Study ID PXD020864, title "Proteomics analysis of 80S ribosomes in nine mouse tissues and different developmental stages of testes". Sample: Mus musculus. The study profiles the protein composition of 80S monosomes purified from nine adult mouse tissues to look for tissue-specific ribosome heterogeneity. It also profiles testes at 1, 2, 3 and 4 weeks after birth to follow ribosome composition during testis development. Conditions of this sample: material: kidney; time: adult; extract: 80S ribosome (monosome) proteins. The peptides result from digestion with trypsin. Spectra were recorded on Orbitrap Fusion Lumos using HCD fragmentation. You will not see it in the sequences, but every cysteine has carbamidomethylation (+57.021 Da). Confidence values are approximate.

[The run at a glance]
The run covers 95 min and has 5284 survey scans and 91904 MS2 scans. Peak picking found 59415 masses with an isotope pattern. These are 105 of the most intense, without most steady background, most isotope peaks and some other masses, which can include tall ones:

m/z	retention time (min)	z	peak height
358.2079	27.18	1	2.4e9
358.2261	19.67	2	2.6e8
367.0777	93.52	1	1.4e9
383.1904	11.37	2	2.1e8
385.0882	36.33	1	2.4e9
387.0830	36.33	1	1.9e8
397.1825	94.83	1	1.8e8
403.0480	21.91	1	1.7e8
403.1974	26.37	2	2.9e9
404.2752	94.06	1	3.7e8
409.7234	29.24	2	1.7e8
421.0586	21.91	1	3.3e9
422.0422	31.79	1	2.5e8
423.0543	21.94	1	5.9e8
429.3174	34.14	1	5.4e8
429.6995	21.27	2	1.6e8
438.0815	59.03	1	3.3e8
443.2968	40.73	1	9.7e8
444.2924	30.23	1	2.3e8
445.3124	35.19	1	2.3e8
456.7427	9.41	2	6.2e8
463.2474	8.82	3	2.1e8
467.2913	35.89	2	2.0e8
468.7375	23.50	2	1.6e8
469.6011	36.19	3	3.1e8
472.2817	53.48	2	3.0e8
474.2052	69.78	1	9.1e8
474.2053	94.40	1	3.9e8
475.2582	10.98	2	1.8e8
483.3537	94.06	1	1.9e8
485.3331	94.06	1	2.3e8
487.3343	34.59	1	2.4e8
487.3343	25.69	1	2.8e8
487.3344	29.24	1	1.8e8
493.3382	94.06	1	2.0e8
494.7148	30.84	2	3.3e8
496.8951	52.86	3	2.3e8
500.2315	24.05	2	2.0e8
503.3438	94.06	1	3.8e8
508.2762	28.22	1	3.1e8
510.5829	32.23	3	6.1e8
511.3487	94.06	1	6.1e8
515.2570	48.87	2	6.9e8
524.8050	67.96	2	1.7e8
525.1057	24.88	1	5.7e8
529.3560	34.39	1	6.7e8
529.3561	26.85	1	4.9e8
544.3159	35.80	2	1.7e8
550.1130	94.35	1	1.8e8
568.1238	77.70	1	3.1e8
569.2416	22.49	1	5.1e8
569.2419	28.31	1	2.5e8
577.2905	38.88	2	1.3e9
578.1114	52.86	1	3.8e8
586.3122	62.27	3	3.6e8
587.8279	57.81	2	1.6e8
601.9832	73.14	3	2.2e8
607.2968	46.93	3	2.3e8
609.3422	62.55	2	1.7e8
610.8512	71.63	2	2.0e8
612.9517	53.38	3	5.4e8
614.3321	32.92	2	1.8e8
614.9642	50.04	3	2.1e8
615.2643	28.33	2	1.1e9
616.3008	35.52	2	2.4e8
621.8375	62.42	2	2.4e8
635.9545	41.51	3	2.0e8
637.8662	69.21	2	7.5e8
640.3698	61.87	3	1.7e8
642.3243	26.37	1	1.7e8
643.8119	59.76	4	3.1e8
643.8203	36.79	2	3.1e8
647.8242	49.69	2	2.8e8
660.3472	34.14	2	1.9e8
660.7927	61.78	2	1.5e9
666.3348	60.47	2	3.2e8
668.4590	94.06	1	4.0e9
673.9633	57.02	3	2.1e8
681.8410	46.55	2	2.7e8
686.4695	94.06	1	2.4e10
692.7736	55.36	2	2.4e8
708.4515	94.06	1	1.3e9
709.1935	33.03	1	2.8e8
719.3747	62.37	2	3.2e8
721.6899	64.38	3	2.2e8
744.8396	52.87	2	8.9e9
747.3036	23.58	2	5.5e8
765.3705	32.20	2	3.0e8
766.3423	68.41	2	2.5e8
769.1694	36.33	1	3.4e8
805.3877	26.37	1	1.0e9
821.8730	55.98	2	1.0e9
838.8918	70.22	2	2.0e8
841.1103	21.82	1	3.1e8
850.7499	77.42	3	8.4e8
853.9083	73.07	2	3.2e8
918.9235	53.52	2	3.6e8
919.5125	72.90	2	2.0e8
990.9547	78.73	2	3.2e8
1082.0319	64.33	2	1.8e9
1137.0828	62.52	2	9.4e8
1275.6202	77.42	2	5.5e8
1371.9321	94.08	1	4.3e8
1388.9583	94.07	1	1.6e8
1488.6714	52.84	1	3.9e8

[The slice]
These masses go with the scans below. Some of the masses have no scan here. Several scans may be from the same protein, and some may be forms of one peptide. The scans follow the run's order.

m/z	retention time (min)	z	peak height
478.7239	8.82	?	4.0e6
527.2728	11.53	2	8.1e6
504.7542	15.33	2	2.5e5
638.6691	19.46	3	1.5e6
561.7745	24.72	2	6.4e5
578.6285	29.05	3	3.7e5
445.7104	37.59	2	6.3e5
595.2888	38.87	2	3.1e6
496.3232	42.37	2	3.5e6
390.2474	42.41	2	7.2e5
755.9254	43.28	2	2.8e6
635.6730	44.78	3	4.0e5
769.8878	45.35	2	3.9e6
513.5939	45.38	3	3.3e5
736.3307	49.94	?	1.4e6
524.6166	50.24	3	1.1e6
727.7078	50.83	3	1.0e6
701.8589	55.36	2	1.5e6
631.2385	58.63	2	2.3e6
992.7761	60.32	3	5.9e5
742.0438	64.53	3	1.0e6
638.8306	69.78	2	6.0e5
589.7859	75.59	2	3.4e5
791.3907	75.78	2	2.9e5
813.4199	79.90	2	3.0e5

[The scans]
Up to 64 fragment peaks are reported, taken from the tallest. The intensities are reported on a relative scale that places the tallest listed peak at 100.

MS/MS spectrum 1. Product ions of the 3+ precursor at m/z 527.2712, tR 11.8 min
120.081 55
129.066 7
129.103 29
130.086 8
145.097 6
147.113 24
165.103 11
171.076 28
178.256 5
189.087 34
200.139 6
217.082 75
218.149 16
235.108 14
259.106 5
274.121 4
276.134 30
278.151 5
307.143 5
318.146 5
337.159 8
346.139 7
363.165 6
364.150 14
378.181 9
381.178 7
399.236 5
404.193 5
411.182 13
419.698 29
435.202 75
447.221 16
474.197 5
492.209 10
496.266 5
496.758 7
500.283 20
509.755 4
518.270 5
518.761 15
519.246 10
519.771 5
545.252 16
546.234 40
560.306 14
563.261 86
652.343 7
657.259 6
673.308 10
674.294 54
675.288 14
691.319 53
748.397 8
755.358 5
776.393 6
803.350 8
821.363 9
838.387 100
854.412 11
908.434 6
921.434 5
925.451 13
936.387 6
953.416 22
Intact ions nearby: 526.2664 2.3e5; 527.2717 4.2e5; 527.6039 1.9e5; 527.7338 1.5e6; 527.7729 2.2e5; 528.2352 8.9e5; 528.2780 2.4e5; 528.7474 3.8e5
Peak labels: y1 (147.113), y4 (447.221), y5 (560.306), b8 (921.434), y1-H2O (129.103), y1-NH3 (130.086)
Candidate: AEKKGDEYVIN[Deamidated]GQK (low, 60%); alternatively AEKKGDEYVINGQ[Deamidated]K (very low, 5%); alternatively something else (very low, 35%)

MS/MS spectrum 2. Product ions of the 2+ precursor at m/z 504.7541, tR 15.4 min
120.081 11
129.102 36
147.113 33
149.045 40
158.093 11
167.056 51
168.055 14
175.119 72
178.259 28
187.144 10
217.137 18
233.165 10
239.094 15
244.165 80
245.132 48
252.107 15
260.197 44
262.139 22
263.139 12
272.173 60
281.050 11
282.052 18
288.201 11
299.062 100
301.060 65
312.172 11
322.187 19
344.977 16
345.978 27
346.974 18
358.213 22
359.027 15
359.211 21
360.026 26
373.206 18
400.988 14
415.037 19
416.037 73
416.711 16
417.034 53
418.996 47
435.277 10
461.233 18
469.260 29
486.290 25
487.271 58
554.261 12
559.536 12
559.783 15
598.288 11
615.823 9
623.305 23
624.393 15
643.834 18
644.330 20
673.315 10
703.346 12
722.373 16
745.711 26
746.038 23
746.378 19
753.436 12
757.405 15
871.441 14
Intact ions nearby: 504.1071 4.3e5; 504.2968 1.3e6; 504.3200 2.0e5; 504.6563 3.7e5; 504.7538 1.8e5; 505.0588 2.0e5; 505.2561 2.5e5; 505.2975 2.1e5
Peak labels: y1 (175.119), y6 (644.330), y7 (757.405), y8 (871.441), b2 (252.107), y1-NH3 (158.093), y3-NH3 (312.172)
Candidate: HNLSPMPGR (moderate, 75%); alternatively GTQVYSPEK (very low, 5%); alternatively something else (very low, 20%)

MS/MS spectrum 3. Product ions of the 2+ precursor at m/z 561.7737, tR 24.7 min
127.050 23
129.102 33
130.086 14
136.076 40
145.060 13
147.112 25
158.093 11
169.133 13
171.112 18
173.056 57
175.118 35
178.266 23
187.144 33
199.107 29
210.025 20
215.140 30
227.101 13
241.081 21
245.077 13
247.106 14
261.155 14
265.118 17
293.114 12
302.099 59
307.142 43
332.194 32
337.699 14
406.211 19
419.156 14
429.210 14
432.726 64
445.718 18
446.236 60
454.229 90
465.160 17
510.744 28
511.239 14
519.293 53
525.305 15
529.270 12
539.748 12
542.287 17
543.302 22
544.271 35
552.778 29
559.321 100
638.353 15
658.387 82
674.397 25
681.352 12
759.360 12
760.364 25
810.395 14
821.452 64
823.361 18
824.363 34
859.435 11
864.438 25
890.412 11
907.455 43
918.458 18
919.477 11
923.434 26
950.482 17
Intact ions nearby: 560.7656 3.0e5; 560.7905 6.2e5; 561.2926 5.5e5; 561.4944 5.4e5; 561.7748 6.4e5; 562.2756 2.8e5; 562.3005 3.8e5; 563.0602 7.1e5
Peak labels: y1 (147.112), y3 (332.194), y4 (446.236), y5 (559.321), y6 (658.387), y7 (821.452), y8 (950.482), b2 (173.056), b3 (302.099), b4 (465.160), y1-H2O (129.102), y1-NH3 (130.086), y4-NH3 (429.210), y5-NH3 (542.287), a2 (145.060), parent-H2O++ (552.778), Imm-Y (136.076)
Candidate: GDEYVINGQK (very high, 99%)

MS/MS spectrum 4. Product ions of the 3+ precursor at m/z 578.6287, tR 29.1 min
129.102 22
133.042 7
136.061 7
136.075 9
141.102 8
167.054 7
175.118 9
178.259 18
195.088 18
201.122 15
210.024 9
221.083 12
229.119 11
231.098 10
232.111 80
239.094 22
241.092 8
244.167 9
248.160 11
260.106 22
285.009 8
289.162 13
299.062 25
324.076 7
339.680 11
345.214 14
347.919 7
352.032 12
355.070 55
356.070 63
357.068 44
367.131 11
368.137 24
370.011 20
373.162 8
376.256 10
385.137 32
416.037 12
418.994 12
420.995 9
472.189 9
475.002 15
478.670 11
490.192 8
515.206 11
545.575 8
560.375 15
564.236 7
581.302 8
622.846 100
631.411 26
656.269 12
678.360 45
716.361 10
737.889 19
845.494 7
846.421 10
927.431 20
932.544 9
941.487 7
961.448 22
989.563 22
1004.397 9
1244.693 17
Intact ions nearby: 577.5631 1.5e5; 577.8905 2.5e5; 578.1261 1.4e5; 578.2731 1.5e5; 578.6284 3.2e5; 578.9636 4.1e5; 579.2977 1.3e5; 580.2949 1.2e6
Peak labels: y2 (248.160), y3 (376.256), y5 (560.375), y6 (631.411), y8 (845.494), y9 (932.544), y10 (989.563), y13 (1244.693), y13++ (622.846), y15++ (737.889), b2 (260.106), b4 (490.192), b10 (1004.397), y1-H2O (129.102), y14-H2O++ (678.360), b4-H2O (472.189), b6-H2O (656.269), a1 (133.042), a2 (232.111), internal PSAGSD (515.206)
Candidate: CVTEPSAGSDVAAIKTK (very high, 99%)

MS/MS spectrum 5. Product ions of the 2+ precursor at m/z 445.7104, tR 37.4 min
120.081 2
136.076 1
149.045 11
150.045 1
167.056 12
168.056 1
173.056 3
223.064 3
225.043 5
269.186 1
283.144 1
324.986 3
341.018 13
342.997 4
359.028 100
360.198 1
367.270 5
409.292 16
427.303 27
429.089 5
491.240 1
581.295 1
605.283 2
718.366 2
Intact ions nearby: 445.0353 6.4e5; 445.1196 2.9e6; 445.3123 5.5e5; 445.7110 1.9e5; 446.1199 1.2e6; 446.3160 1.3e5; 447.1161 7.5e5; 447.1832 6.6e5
Peak labels: y3 (360.198), y4 (491.240), y5 (605.283), y6 (718.366), b1 (173.056)
Candidate: [Carbamyl]-ELNMGQR (low, 40%); alternatively something else (low, 60%)

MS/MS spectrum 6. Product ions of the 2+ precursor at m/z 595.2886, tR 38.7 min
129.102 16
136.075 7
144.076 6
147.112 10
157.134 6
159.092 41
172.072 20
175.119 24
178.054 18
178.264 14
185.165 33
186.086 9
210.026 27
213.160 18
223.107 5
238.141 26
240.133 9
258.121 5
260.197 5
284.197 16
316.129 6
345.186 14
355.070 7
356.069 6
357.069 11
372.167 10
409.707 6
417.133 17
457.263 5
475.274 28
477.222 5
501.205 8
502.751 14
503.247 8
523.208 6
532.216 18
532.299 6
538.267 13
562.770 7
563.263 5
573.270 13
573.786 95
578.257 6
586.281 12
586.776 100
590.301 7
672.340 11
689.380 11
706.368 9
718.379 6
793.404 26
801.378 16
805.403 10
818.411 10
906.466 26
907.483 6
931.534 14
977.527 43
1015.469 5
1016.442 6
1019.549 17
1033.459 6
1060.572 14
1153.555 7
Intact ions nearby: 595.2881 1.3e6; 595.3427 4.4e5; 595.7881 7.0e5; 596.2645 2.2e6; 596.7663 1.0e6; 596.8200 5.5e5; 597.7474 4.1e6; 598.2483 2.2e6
Peak labels: y1 (175.119), y4 (475.274), y5 (590.301), y6 (689.380), y6++ (345.186), y7 (818.411), y7++ (409.707), y8++ (502.751), y9++ (538.267), b2 (186.086), b3 (372.167), b4 (501.205), b9 (1015.469), y4-H2O (457.263), y5-NH3 (573.270), y6-NH3 (672.340), y7-NH3 (801.378), parent-H2O++ (586.281), parent-NH3++ (586.776), Imm-W (159.092)
Candidate: [Carbamyl]-AAWEVDSGRR (high, 85%); alternatively something else (very low, 15%)

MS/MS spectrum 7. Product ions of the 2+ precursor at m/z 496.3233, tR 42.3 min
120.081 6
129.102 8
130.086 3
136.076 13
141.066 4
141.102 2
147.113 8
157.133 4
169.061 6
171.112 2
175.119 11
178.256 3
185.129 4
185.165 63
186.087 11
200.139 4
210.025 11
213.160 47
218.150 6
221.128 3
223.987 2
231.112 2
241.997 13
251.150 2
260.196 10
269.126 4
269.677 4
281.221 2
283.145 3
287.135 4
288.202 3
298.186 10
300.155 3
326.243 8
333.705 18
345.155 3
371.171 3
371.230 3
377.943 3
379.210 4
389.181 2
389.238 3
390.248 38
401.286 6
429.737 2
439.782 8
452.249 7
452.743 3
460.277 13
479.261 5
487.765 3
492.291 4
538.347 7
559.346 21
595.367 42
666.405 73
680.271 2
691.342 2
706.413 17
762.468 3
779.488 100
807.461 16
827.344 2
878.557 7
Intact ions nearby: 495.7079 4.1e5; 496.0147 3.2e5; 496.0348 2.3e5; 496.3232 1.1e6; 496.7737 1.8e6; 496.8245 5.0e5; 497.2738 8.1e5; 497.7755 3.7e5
Peak labels: y1 (175.119), y2 (288.202), y3 (401.286), y4 (538.347), y4++ (269.677), y5 (595.367), y5++ (298.186), y6 (666.405), y6++ (333.705), y7 (779.488), y7++ (390.248), y8 (878.557), y8++ (439.782), b2 (213.160), b3 (326.243), y7-NH3 (762.468), a2 (185.165), internal IA-CO (157.133), internal IA (185.129), internal HL (251.150), internal IAGH (379.210)
Candidate: LVIAGHLLR (very high, 99%)
Likely co-fragmented peptide: ANTFVAELK [z=2] - y1 (147.113), b2 (186.087), y2 (260.196), b3 (287.135), y3 (389.238), y4 (460.277), y5 (559.346), y6 (706.413), y7 (807.461)

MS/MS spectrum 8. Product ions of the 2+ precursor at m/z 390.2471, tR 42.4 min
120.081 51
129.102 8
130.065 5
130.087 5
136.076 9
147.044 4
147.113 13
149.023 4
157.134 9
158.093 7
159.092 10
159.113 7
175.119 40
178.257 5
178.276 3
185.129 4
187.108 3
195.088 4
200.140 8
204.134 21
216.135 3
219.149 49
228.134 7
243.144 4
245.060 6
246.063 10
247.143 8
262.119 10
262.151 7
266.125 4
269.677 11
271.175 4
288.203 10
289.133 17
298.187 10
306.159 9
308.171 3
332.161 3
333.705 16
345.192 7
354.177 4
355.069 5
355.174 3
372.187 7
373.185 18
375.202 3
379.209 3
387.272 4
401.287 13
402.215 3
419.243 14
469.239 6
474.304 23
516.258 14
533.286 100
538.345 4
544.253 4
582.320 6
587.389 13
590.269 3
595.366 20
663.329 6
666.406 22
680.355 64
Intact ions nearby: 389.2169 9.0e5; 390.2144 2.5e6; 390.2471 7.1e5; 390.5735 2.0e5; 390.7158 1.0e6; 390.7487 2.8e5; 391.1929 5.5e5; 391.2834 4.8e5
Compared with scan 7, the neutral mass is about 212.15 Da lighter. Recurring here: that scan's y2, y3, y4, y4++, y5, y5++, y6 and y6++.
Peak labels: y1 (175.119), y2 (288.203), y3 (401.287), y4 (538.345), y4++ (269.677), y5 (595.366), y5++ (298.187), y6 (666.406), y6++ (333.705), b2 (185.129), b4 (379.209), y1-NH3 (158.093), y2-NH3 (271.175), a2 (157.134), internal AGH (266.125), internal GHL (308.171)
Candidate: IAGHLLR (very high, 99%)

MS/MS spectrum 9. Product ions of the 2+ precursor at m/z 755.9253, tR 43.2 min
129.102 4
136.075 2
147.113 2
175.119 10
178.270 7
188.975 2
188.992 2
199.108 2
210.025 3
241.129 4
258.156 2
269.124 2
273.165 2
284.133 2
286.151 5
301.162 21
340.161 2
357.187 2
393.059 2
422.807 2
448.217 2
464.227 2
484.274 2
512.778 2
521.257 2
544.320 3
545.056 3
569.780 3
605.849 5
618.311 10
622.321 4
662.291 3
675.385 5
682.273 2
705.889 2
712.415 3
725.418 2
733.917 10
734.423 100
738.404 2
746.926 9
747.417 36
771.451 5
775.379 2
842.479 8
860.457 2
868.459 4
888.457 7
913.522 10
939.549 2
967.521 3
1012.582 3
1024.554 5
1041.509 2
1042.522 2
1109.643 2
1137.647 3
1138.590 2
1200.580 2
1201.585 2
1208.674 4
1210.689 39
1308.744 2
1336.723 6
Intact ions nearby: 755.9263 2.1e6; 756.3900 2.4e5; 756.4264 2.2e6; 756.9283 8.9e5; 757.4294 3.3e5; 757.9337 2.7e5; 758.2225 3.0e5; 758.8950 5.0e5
Peak labels: y1 (175.119), y5 (544.320), y8 (771.451), y9 (842.479), y10 (913.522), y11 (1012.582), y13 (1210.689), y13++ (605.849), b2 (301.162), b9 (868.459), b10 (967.521), b10++ (484.274), b11 (1024.554), b11++ (512.778), b12 (1137.647), b13 (1208.674), b14 (1336.723), y2-NH3 (286.151), y3-NH3 (357.187), y14-NH3++ (675.385), b2-NH3 (284.133), a2 (273.165), a12 (1109.643), a14 (1308.744), parent-H2O++ (746.926), parent-NH3++ (747.417), internal PT (199.108)
Candidate: [Carbamyl]-TRPTVAAGAVGLAQR (moderate, 70%); alternatively something else (very low, 30%)

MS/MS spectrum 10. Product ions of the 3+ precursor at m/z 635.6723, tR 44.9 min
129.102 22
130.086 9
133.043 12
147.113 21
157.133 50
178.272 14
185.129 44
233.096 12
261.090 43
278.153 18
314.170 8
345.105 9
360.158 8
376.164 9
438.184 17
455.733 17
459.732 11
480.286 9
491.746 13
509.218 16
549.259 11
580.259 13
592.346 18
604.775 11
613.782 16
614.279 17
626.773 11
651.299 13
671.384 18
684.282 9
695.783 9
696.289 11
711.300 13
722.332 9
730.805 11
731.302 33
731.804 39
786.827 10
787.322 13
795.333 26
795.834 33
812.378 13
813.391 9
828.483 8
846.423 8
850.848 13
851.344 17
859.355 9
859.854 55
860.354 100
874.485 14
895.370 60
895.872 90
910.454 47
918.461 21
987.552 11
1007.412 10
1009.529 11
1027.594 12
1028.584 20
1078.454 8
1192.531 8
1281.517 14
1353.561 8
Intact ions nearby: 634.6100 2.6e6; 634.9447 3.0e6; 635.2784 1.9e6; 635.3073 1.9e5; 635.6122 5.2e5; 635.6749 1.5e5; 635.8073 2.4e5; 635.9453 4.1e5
Peak labels: y1 (147.113), y5 (651.299), y6 (722.332), y8 (918.461), y8++ (459.732), b7 (874.485), b8 (987.552), b10++ (592.346), y1-H2O (129.102), y1-NH3 (130.086)
Candidate: KFAREEIIPVAPEYDK (high, 90%)

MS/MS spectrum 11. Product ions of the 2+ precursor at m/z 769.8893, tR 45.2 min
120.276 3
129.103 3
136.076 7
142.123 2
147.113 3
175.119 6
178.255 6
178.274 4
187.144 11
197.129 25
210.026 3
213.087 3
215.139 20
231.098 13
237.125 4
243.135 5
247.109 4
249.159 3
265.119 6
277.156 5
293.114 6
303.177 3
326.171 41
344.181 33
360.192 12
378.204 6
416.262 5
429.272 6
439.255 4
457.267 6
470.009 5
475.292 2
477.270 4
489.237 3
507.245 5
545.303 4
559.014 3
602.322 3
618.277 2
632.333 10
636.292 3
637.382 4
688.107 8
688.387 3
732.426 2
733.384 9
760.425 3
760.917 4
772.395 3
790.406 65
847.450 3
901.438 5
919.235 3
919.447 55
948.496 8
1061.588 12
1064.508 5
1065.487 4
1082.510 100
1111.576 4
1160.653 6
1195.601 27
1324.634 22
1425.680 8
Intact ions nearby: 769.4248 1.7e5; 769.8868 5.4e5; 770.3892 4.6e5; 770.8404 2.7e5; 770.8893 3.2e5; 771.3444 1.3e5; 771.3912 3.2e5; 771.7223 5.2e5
Peak labels: y1 (175.119), y2 (303.177), y3 (416.262), y4 (545.303), y5 (632.333), y6 (733.384), y7 (790.406), y8 (919.447), y9 (1082.510), y10 (1195.601), y11 (1324.634), y12 (1425.680), b2 (215.139), b3 (344.181), b4 (457.267), y7-H2O (772.395), y8-H2O (901.438), y9-H2O (1064.508), y9-NH3 (1065.487), b2-H2O (197.129), b3-H2O (326.171), b4-H2O (439.255), b5-H2O (602.322), a2 (187.144), a4 (429.272), internal TE-H2O (213.087), internal TE (231.098), internal EI (243.135), internal IY-CO (249.159), internal YE-CO (265.119), internal IY (277.156), internal YE (293.114), internal TEIY (507.245), Imm-Y (136.076)
Candidate: ITEIYEGTSEIQR (very high, 99%)

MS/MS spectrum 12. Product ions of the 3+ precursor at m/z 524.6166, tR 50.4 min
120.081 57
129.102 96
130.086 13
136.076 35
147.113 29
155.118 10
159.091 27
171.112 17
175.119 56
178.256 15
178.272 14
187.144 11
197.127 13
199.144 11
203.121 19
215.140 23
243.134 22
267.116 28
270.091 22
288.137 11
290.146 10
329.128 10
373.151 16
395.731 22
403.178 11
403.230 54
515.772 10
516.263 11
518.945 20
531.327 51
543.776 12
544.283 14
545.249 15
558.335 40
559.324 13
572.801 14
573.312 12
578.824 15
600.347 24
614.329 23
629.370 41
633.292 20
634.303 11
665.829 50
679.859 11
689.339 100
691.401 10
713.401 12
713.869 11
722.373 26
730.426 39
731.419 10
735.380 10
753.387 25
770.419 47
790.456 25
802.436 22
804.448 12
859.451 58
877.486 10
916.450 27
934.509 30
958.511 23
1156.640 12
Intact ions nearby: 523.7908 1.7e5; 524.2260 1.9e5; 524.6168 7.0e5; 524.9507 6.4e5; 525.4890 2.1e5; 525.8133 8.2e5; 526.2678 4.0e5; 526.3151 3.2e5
Peak labels: y1 (175.119), y8 (958.511), y12++ (722.373), b5 (614.329), parent-NH3+++ (518.945), Imm-W (159.091)
Candidate: KWIADLPSMQLNR (high, 90%)
Likely co-fragmented peptide: LGFTAGVINR [z=2] - b2 (171.112), y5 (558.335), y6 (629.370), y8 (877.486), y9 (934.509)

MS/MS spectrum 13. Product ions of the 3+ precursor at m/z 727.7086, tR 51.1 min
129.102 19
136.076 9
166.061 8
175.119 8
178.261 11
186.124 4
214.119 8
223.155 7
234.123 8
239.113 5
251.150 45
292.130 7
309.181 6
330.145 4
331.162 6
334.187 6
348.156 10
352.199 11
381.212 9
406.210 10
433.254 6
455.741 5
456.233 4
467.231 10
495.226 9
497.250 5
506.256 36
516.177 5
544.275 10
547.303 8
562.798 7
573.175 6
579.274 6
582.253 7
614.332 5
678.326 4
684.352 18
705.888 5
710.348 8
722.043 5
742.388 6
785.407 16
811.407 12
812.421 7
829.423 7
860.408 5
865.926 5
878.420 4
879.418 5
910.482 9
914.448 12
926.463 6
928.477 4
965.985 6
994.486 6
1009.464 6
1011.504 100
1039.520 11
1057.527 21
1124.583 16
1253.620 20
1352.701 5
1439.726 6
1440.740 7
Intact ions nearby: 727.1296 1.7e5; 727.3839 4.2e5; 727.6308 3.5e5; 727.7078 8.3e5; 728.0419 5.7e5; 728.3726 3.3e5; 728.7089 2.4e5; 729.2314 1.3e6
Peak labels: y1 (175.119), y4 (547.303), y5 (684.352), y6 (785.407), y7 (914.448), y8 (1011.504), y8++ (506.256), y9 (1124.583), y9++ (562.798), y10 (1253.620), y11 (1352.701), y12 (1439.726), y14++ (865.926), y16++ (965.985), b2 (251.150), b3 (352.199), b5 (614.332), b6 (742.388), b7 (829.423), b8 (928.477), b9 (1057.527), y8-NH3 (994.486), y8-H2O++ (497.250), b3-H2O (334.187), b4-H2O (433.254), b7-H2O (811.407), b7-H2O++ (406.210), b8-H2O (910.482), b8-H2O++ (455.741), b8-NH3++ (456.233), b9-H2O (1039.520), a2 (223.155), internal HT (239.113), internal YQ (292.130), Imm-Y (136.076), y12 iso1 (1440.740)
Candidate: LHTVYQSVELPETHQMLR (very high, 99%)

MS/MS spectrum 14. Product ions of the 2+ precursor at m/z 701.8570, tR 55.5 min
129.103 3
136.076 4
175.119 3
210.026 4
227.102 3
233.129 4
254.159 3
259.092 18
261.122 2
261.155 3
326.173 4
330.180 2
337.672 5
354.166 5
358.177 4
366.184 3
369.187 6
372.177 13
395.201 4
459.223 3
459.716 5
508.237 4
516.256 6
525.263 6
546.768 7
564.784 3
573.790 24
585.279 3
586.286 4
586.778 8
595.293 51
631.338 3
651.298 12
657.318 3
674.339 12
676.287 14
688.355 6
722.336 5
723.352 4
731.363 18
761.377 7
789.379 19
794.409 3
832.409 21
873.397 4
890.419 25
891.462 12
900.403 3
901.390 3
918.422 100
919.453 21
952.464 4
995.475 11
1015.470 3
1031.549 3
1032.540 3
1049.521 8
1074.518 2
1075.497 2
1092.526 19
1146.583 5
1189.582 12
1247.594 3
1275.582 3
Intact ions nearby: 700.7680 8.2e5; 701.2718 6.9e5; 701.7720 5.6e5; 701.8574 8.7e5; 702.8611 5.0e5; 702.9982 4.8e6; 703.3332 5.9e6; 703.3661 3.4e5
Peak labels: y5 (651.298), y6 (722.336), y9 (1031.549), b2 (259.092), b3 (372.177), y1-H2O (129.103), b3-H2O (354.166), Imm-Y (136.076)
Candidate: EEIIPVAPEYDK (high, 90%)

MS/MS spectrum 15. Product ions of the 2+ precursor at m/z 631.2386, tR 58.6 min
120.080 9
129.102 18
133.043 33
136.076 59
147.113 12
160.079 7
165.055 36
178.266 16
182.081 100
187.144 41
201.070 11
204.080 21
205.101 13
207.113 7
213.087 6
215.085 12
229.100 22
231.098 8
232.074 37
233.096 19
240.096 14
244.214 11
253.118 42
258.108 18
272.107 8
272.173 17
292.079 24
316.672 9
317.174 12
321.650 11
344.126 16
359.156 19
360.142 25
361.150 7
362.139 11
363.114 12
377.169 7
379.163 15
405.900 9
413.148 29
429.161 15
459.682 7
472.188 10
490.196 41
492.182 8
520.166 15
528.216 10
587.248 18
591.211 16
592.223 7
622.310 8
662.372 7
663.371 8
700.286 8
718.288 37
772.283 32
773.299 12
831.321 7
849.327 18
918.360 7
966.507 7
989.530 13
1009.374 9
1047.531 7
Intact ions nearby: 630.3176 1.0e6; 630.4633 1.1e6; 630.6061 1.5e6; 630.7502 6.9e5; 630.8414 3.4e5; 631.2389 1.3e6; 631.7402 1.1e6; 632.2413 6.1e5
Peak labels: y1 (182.081), y2 (253.118), y3 (413.148), y6 (772.283), b2 (233.096), b3 (362.139), b4 (490.196), b5 (587.248), b6 (718.288), b7 (849.327), b8 (1009.374), b2-H2O (215.085), b3-H2O (344.126), b4-H2O (472.188), b6-H2O (700.286), b7-H2O (831.321), a2 (205.101), internal CA-CO (204.080), internal TE-H2O (213.087), internal PM (229.100), internal TE (231.098), internal CA (232.074), internal EQ-H2O (240.096), internal EQ (258.108), internal MC (292.079), internal TEQ (359.156), internal PMM (360.142), internal MCA (363.114), internal PMMCA (591.211), Imm-C(cam) (133.043), Imm-Y (136.076)
Candidate: MTEQPMMCAY (very high, 99%)

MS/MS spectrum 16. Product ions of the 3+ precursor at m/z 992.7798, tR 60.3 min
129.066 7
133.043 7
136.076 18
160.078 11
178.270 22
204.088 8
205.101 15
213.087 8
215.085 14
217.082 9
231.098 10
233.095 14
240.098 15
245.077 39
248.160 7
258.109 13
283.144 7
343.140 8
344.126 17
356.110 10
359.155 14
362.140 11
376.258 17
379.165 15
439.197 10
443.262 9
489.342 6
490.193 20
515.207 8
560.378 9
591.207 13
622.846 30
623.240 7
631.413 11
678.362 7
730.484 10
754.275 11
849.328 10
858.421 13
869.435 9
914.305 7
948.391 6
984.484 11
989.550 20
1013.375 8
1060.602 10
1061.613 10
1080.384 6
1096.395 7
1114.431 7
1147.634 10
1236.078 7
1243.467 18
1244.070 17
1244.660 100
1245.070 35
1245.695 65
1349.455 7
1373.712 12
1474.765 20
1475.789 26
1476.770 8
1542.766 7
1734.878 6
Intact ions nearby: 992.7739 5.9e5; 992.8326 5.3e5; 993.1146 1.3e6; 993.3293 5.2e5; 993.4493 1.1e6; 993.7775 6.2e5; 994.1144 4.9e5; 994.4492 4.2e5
Against scan 4, this peptide measures about 1242.45 Da heavier. Recurring here: scan 4's y2, y3, y5, y6, y10 and y13++.
Peak labels: y2 (248.160), y3 (376.258), y4 (489.342), y5 (560.378), y6 (631.413), y7 (730.484), y10 (989.550), y11 (1060.602), y12 (1147.634), y13 (1244.660), y13++ (622.846), y14 (1373.712), y15 (1474.765), y19++ (984.484), y23++ (1244.070), b2 (233.095), b3 (362.140), b4 (490.193), b7 (849.328), b9 (1080.384), b10 (1243.467), y14-H2O++ (678.362), y17-H2O++ (858.421), b2-H2O (215.085), b3-H2O (344.126), a2 (205.101), internal AG (129.066), internal TE-H2O (213.087), internal TE (231.098), internal EQ-H2O (240.098), internal EQ (258.109), internal TEQ (359.155), internal PSAGSD (515.207), internal PMMCA (591.207), internal PMMCAY (754.275), Imm-C(cam) (133.043), Imm-Y (136.076), y11 iso1 (1061.613)
Candidate: MTEQPMMCAYCVTEPSAGSDVAAIKTK (very high, 99%)

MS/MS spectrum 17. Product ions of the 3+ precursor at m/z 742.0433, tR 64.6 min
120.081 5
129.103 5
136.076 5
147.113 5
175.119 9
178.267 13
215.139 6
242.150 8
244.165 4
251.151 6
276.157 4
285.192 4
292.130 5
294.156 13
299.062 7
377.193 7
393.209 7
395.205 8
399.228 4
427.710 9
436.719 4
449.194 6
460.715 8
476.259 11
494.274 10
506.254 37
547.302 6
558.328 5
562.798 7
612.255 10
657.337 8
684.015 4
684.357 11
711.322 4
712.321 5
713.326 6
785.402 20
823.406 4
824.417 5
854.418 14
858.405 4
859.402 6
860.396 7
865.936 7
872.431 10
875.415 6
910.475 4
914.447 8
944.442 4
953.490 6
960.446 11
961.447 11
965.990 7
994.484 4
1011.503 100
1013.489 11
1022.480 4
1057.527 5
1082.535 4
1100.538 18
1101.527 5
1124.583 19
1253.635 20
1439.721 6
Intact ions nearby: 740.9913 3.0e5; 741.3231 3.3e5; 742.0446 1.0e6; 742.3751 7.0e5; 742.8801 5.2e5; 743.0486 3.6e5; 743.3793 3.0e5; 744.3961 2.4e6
Compared with scan 13, this peptide measures about 43.00 Da heavier. The peaks in common include that scan's y7, y8, y8++, y9, y9++, y10, y14++ and y16++. Moved by the same mass: scan 13's b2 to 294.156, b3 to 395.205, b5 to 657.337, b6 to 785.402, b7 to 872.431.
Peak labels: y1 (175.119), y4 (547.302), y5 (684.357), y6++ (393.209), y7 (914.447), y8 (1011.503), y8++ (506.254), y9 (1124.583), y9++ (562.798), y10 (1253.635), y14++ (865.936), y16++ (965.990), b2 (294.156), b3 (395.205), b4 (494.274), b5 (657.337), b6 (785.402), b7 (872.431), b7++ (436.719), b9 (1100.538), b12 (1439.721), y8-NH3 (994.484), b3-H2O (377.193), b4-H2O (476.259), b7-H2O (854.418), b7-H2O++ (427.710), b8-H2O (953.490), b9-H2O (1082.535), b16-NH3++ (960.446), a1 (129.103), internal YQ (292.130), Imm-Y (136.076)
Candidate: [Carbamyl]-LHTVYQSVELPETHQMLR (high, 90%)

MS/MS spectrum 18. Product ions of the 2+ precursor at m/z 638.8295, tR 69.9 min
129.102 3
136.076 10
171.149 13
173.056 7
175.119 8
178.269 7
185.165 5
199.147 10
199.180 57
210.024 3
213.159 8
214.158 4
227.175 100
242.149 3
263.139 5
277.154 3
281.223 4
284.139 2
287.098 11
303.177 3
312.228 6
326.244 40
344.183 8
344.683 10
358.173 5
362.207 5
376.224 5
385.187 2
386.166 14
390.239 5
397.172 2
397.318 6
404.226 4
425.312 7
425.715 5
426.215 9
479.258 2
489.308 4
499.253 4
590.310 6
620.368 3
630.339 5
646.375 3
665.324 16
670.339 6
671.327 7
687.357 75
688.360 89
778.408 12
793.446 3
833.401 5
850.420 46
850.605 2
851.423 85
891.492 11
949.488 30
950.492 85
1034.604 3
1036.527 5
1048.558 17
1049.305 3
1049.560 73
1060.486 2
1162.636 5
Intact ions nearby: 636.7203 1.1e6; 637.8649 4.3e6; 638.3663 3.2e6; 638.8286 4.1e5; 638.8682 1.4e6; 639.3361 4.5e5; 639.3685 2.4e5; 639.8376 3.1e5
Peak labels: y5 (479.258), y7 (665.324), y8 (778.408), y9 (891.492), b1 (173.056), b2 (287.098), b3 (386.166), b4 (499.253), y1-H2O (129.102), y2-NH3 (277.154), y4-H2O (404.226), a3 (358.173)
Candidate: [Carbamyl]-ENVLIGEGAGFK (low, 40%); alternatively something else (low, 60%)

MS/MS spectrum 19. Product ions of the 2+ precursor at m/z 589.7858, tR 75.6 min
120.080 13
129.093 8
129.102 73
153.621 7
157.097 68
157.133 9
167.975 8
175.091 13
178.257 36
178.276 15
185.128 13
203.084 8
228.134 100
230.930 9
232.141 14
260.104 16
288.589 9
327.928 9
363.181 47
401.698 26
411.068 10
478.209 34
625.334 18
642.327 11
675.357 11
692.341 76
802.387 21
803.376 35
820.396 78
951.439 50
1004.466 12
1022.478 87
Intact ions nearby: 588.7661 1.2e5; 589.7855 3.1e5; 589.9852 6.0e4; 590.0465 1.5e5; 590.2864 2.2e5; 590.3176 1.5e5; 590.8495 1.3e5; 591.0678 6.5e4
Peak labels: y2 (232.141), y3 (363.181), y4 (478.209), y6 (692.341), y7 (820.396), y8 (951.439), y9 (1022.478), b1 (157.097), b2 (228.134), y7-H2O (802.387), y7-NH3 (803.376), y7-H2O++ (401.698), a1 (129.102), internal AM-CO (175.091), internal AM (203.084), internal MQ (260.104)
Candidate: [Carbamyl]-IAMQTLDMGR (high, 85%); alternatively something else (very low, 15%)

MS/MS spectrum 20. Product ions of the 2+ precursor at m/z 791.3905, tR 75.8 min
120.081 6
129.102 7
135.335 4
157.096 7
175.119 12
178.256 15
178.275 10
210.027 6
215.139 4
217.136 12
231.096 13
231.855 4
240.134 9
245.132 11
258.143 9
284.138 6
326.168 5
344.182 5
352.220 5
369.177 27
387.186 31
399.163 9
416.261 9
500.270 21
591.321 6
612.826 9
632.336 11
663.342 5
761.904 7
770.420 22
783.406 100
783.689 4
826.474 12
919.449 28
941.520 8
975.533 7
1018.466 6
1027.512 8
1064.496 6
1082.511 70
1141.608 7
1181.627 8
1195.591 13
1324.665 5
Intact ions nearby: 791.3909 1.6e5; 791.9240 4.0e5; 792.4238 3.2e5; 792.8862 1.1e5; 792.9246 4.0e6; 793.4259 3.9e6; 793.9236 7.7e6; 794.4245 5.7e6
Compared with scan 11, this peptide measures about 43.00 Da heavier. Recurring here: that scan's y1, y3, y5, y8, y9 and y10. Moved by the same mass: that scan's b2 to 258.143, b3 to 387.186, b4 to 500.270.
Peak labels: y1 (175.119), y3 (416.261), y5 (632.336), y8 (919.449), y9 (1082.511), y10 (1195.591), b1 (157.096), b2 (258.143), b3 (387.186), b4 (500.270), b5 (663.342), y9-H2O (1064.496), b2-H2O (240.134), b3-H2O (369.177), a1 (129.102), internal TE (231.096), internal TEI-H2O (326.168), internal TEI (344.182)
Candidate: [Carbamyl]-ITEIYEGTSEIQR (high, 90%)

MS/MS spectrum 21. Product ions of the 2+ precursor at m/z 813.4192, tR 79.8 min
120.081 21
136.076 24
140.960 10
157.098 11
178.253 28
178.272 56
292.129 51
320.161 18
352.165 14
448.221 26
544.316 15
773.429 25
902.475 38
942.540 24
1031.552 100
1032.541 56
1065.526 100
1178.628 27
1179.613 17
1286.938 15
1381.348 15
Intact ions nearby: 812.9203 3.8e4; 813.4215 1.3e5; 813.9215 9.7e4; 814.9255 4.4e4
Peak labels: y4 (544.316), y7 (773.429), y8 (902.475), y9 (1065.526), y10 (1178.628), b1 (157.098), b2 (320.161), b3 (448.221), internal YQ (292.129), Imm-Y (136.076)
Candidate: [Carbamyl]-IYQIYEGTAQIQR (high, 85%); alternatively something else (very low, 15%)

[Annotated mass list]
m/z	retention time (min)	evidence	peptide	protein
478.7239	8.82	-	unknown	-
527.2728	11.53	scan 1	AEKKGDEYVIN[Deamidated]GQK (uncertain)	Acadm, if the peptide is right
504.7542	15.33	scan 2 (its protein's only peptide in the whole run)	HNLSPMPGR (uncertain)	Tep1, if the peptide is right (rests on one peptide)
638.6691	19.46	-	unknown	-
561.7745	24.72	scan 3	GDEYVINGQK	Acadm
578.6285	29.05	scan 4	CVTEPSAGSDVAAIKTK	Acadm
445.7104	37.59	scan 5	[Carbamyl]-ELNMGQR (only a guess)	Acadm, if the peptide is right
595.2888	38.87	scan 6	[Carbamyl]-AAWEVDSGRR	Acadm
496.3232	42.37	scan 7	LVIAGHLLR	Acads
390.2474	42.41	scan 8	IAGHLLR	Acads (or a close relative)
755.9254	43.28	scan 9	[Carbamyl]-TRPTVAAGAVGLAQR (uncertain)	Acadm, if the peptide is right
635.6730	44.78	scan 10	KFAREEIIPVAPEYDK	Acadm
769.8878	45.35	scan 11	ITEIYEGTSEIQR	Acads
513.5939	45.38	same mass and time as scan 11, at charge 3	ITEIYEGTSEIQR	Acads
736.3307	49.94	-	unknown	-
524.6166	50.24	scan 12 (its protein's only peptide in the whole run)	KWIADLPSMQLNR	Dock8 (rests on one peptide)
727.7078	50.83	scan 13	LHTVYQSVELPETHQMLR	Acads
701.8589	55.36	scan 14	EEIIPVAPEYDK	Acadm
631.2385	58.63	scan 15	MTEQPMMCAY	Acadm
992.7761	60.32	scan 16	MTEQPMMCAYCVTEPSAGSDVAAIKTK	Acadm
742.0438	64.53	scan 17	[Carbamyl]-LHTVYQSVELPETHQMLR	Acads
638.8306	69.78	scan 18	[Carbamyl]-ENVLIGEGAGFK (only a guess)	Acadm, if the peptide is right
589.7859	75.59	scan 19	[Carbamyl]-IAMQTLDMGR	Acads
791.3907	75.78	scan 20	[Carbamyl]-ITEIYEGTSEIQR	Acads
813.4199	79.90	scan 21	[Carbamyl]-IYQIYEGTAQIQR	Acadm

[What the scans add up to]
- Scans 3, 4, 6, 10, 14, 15, 16 and 21: 8 peptides of Medium-chain specific acyl-CoA dehydrogenase, mitochondrial (Acadm, P45952). These scans cover residues 54-69, 149-175, 180-189, 340-349 and 396-408 of its 421 residues. Scans 1, 5, 9 and 18 may belong here too.
- Scans 7, 8, 11, 13, 17, 19 and 20: 5 peptides of Short-chain specific acyl-CoA dehydrogenase, mitochondrial (Acads, Q07417). These scans cover residues 25-42, 263-272 and 387-408 of its 412 residues. 1 of the peptides could also come from a close relative.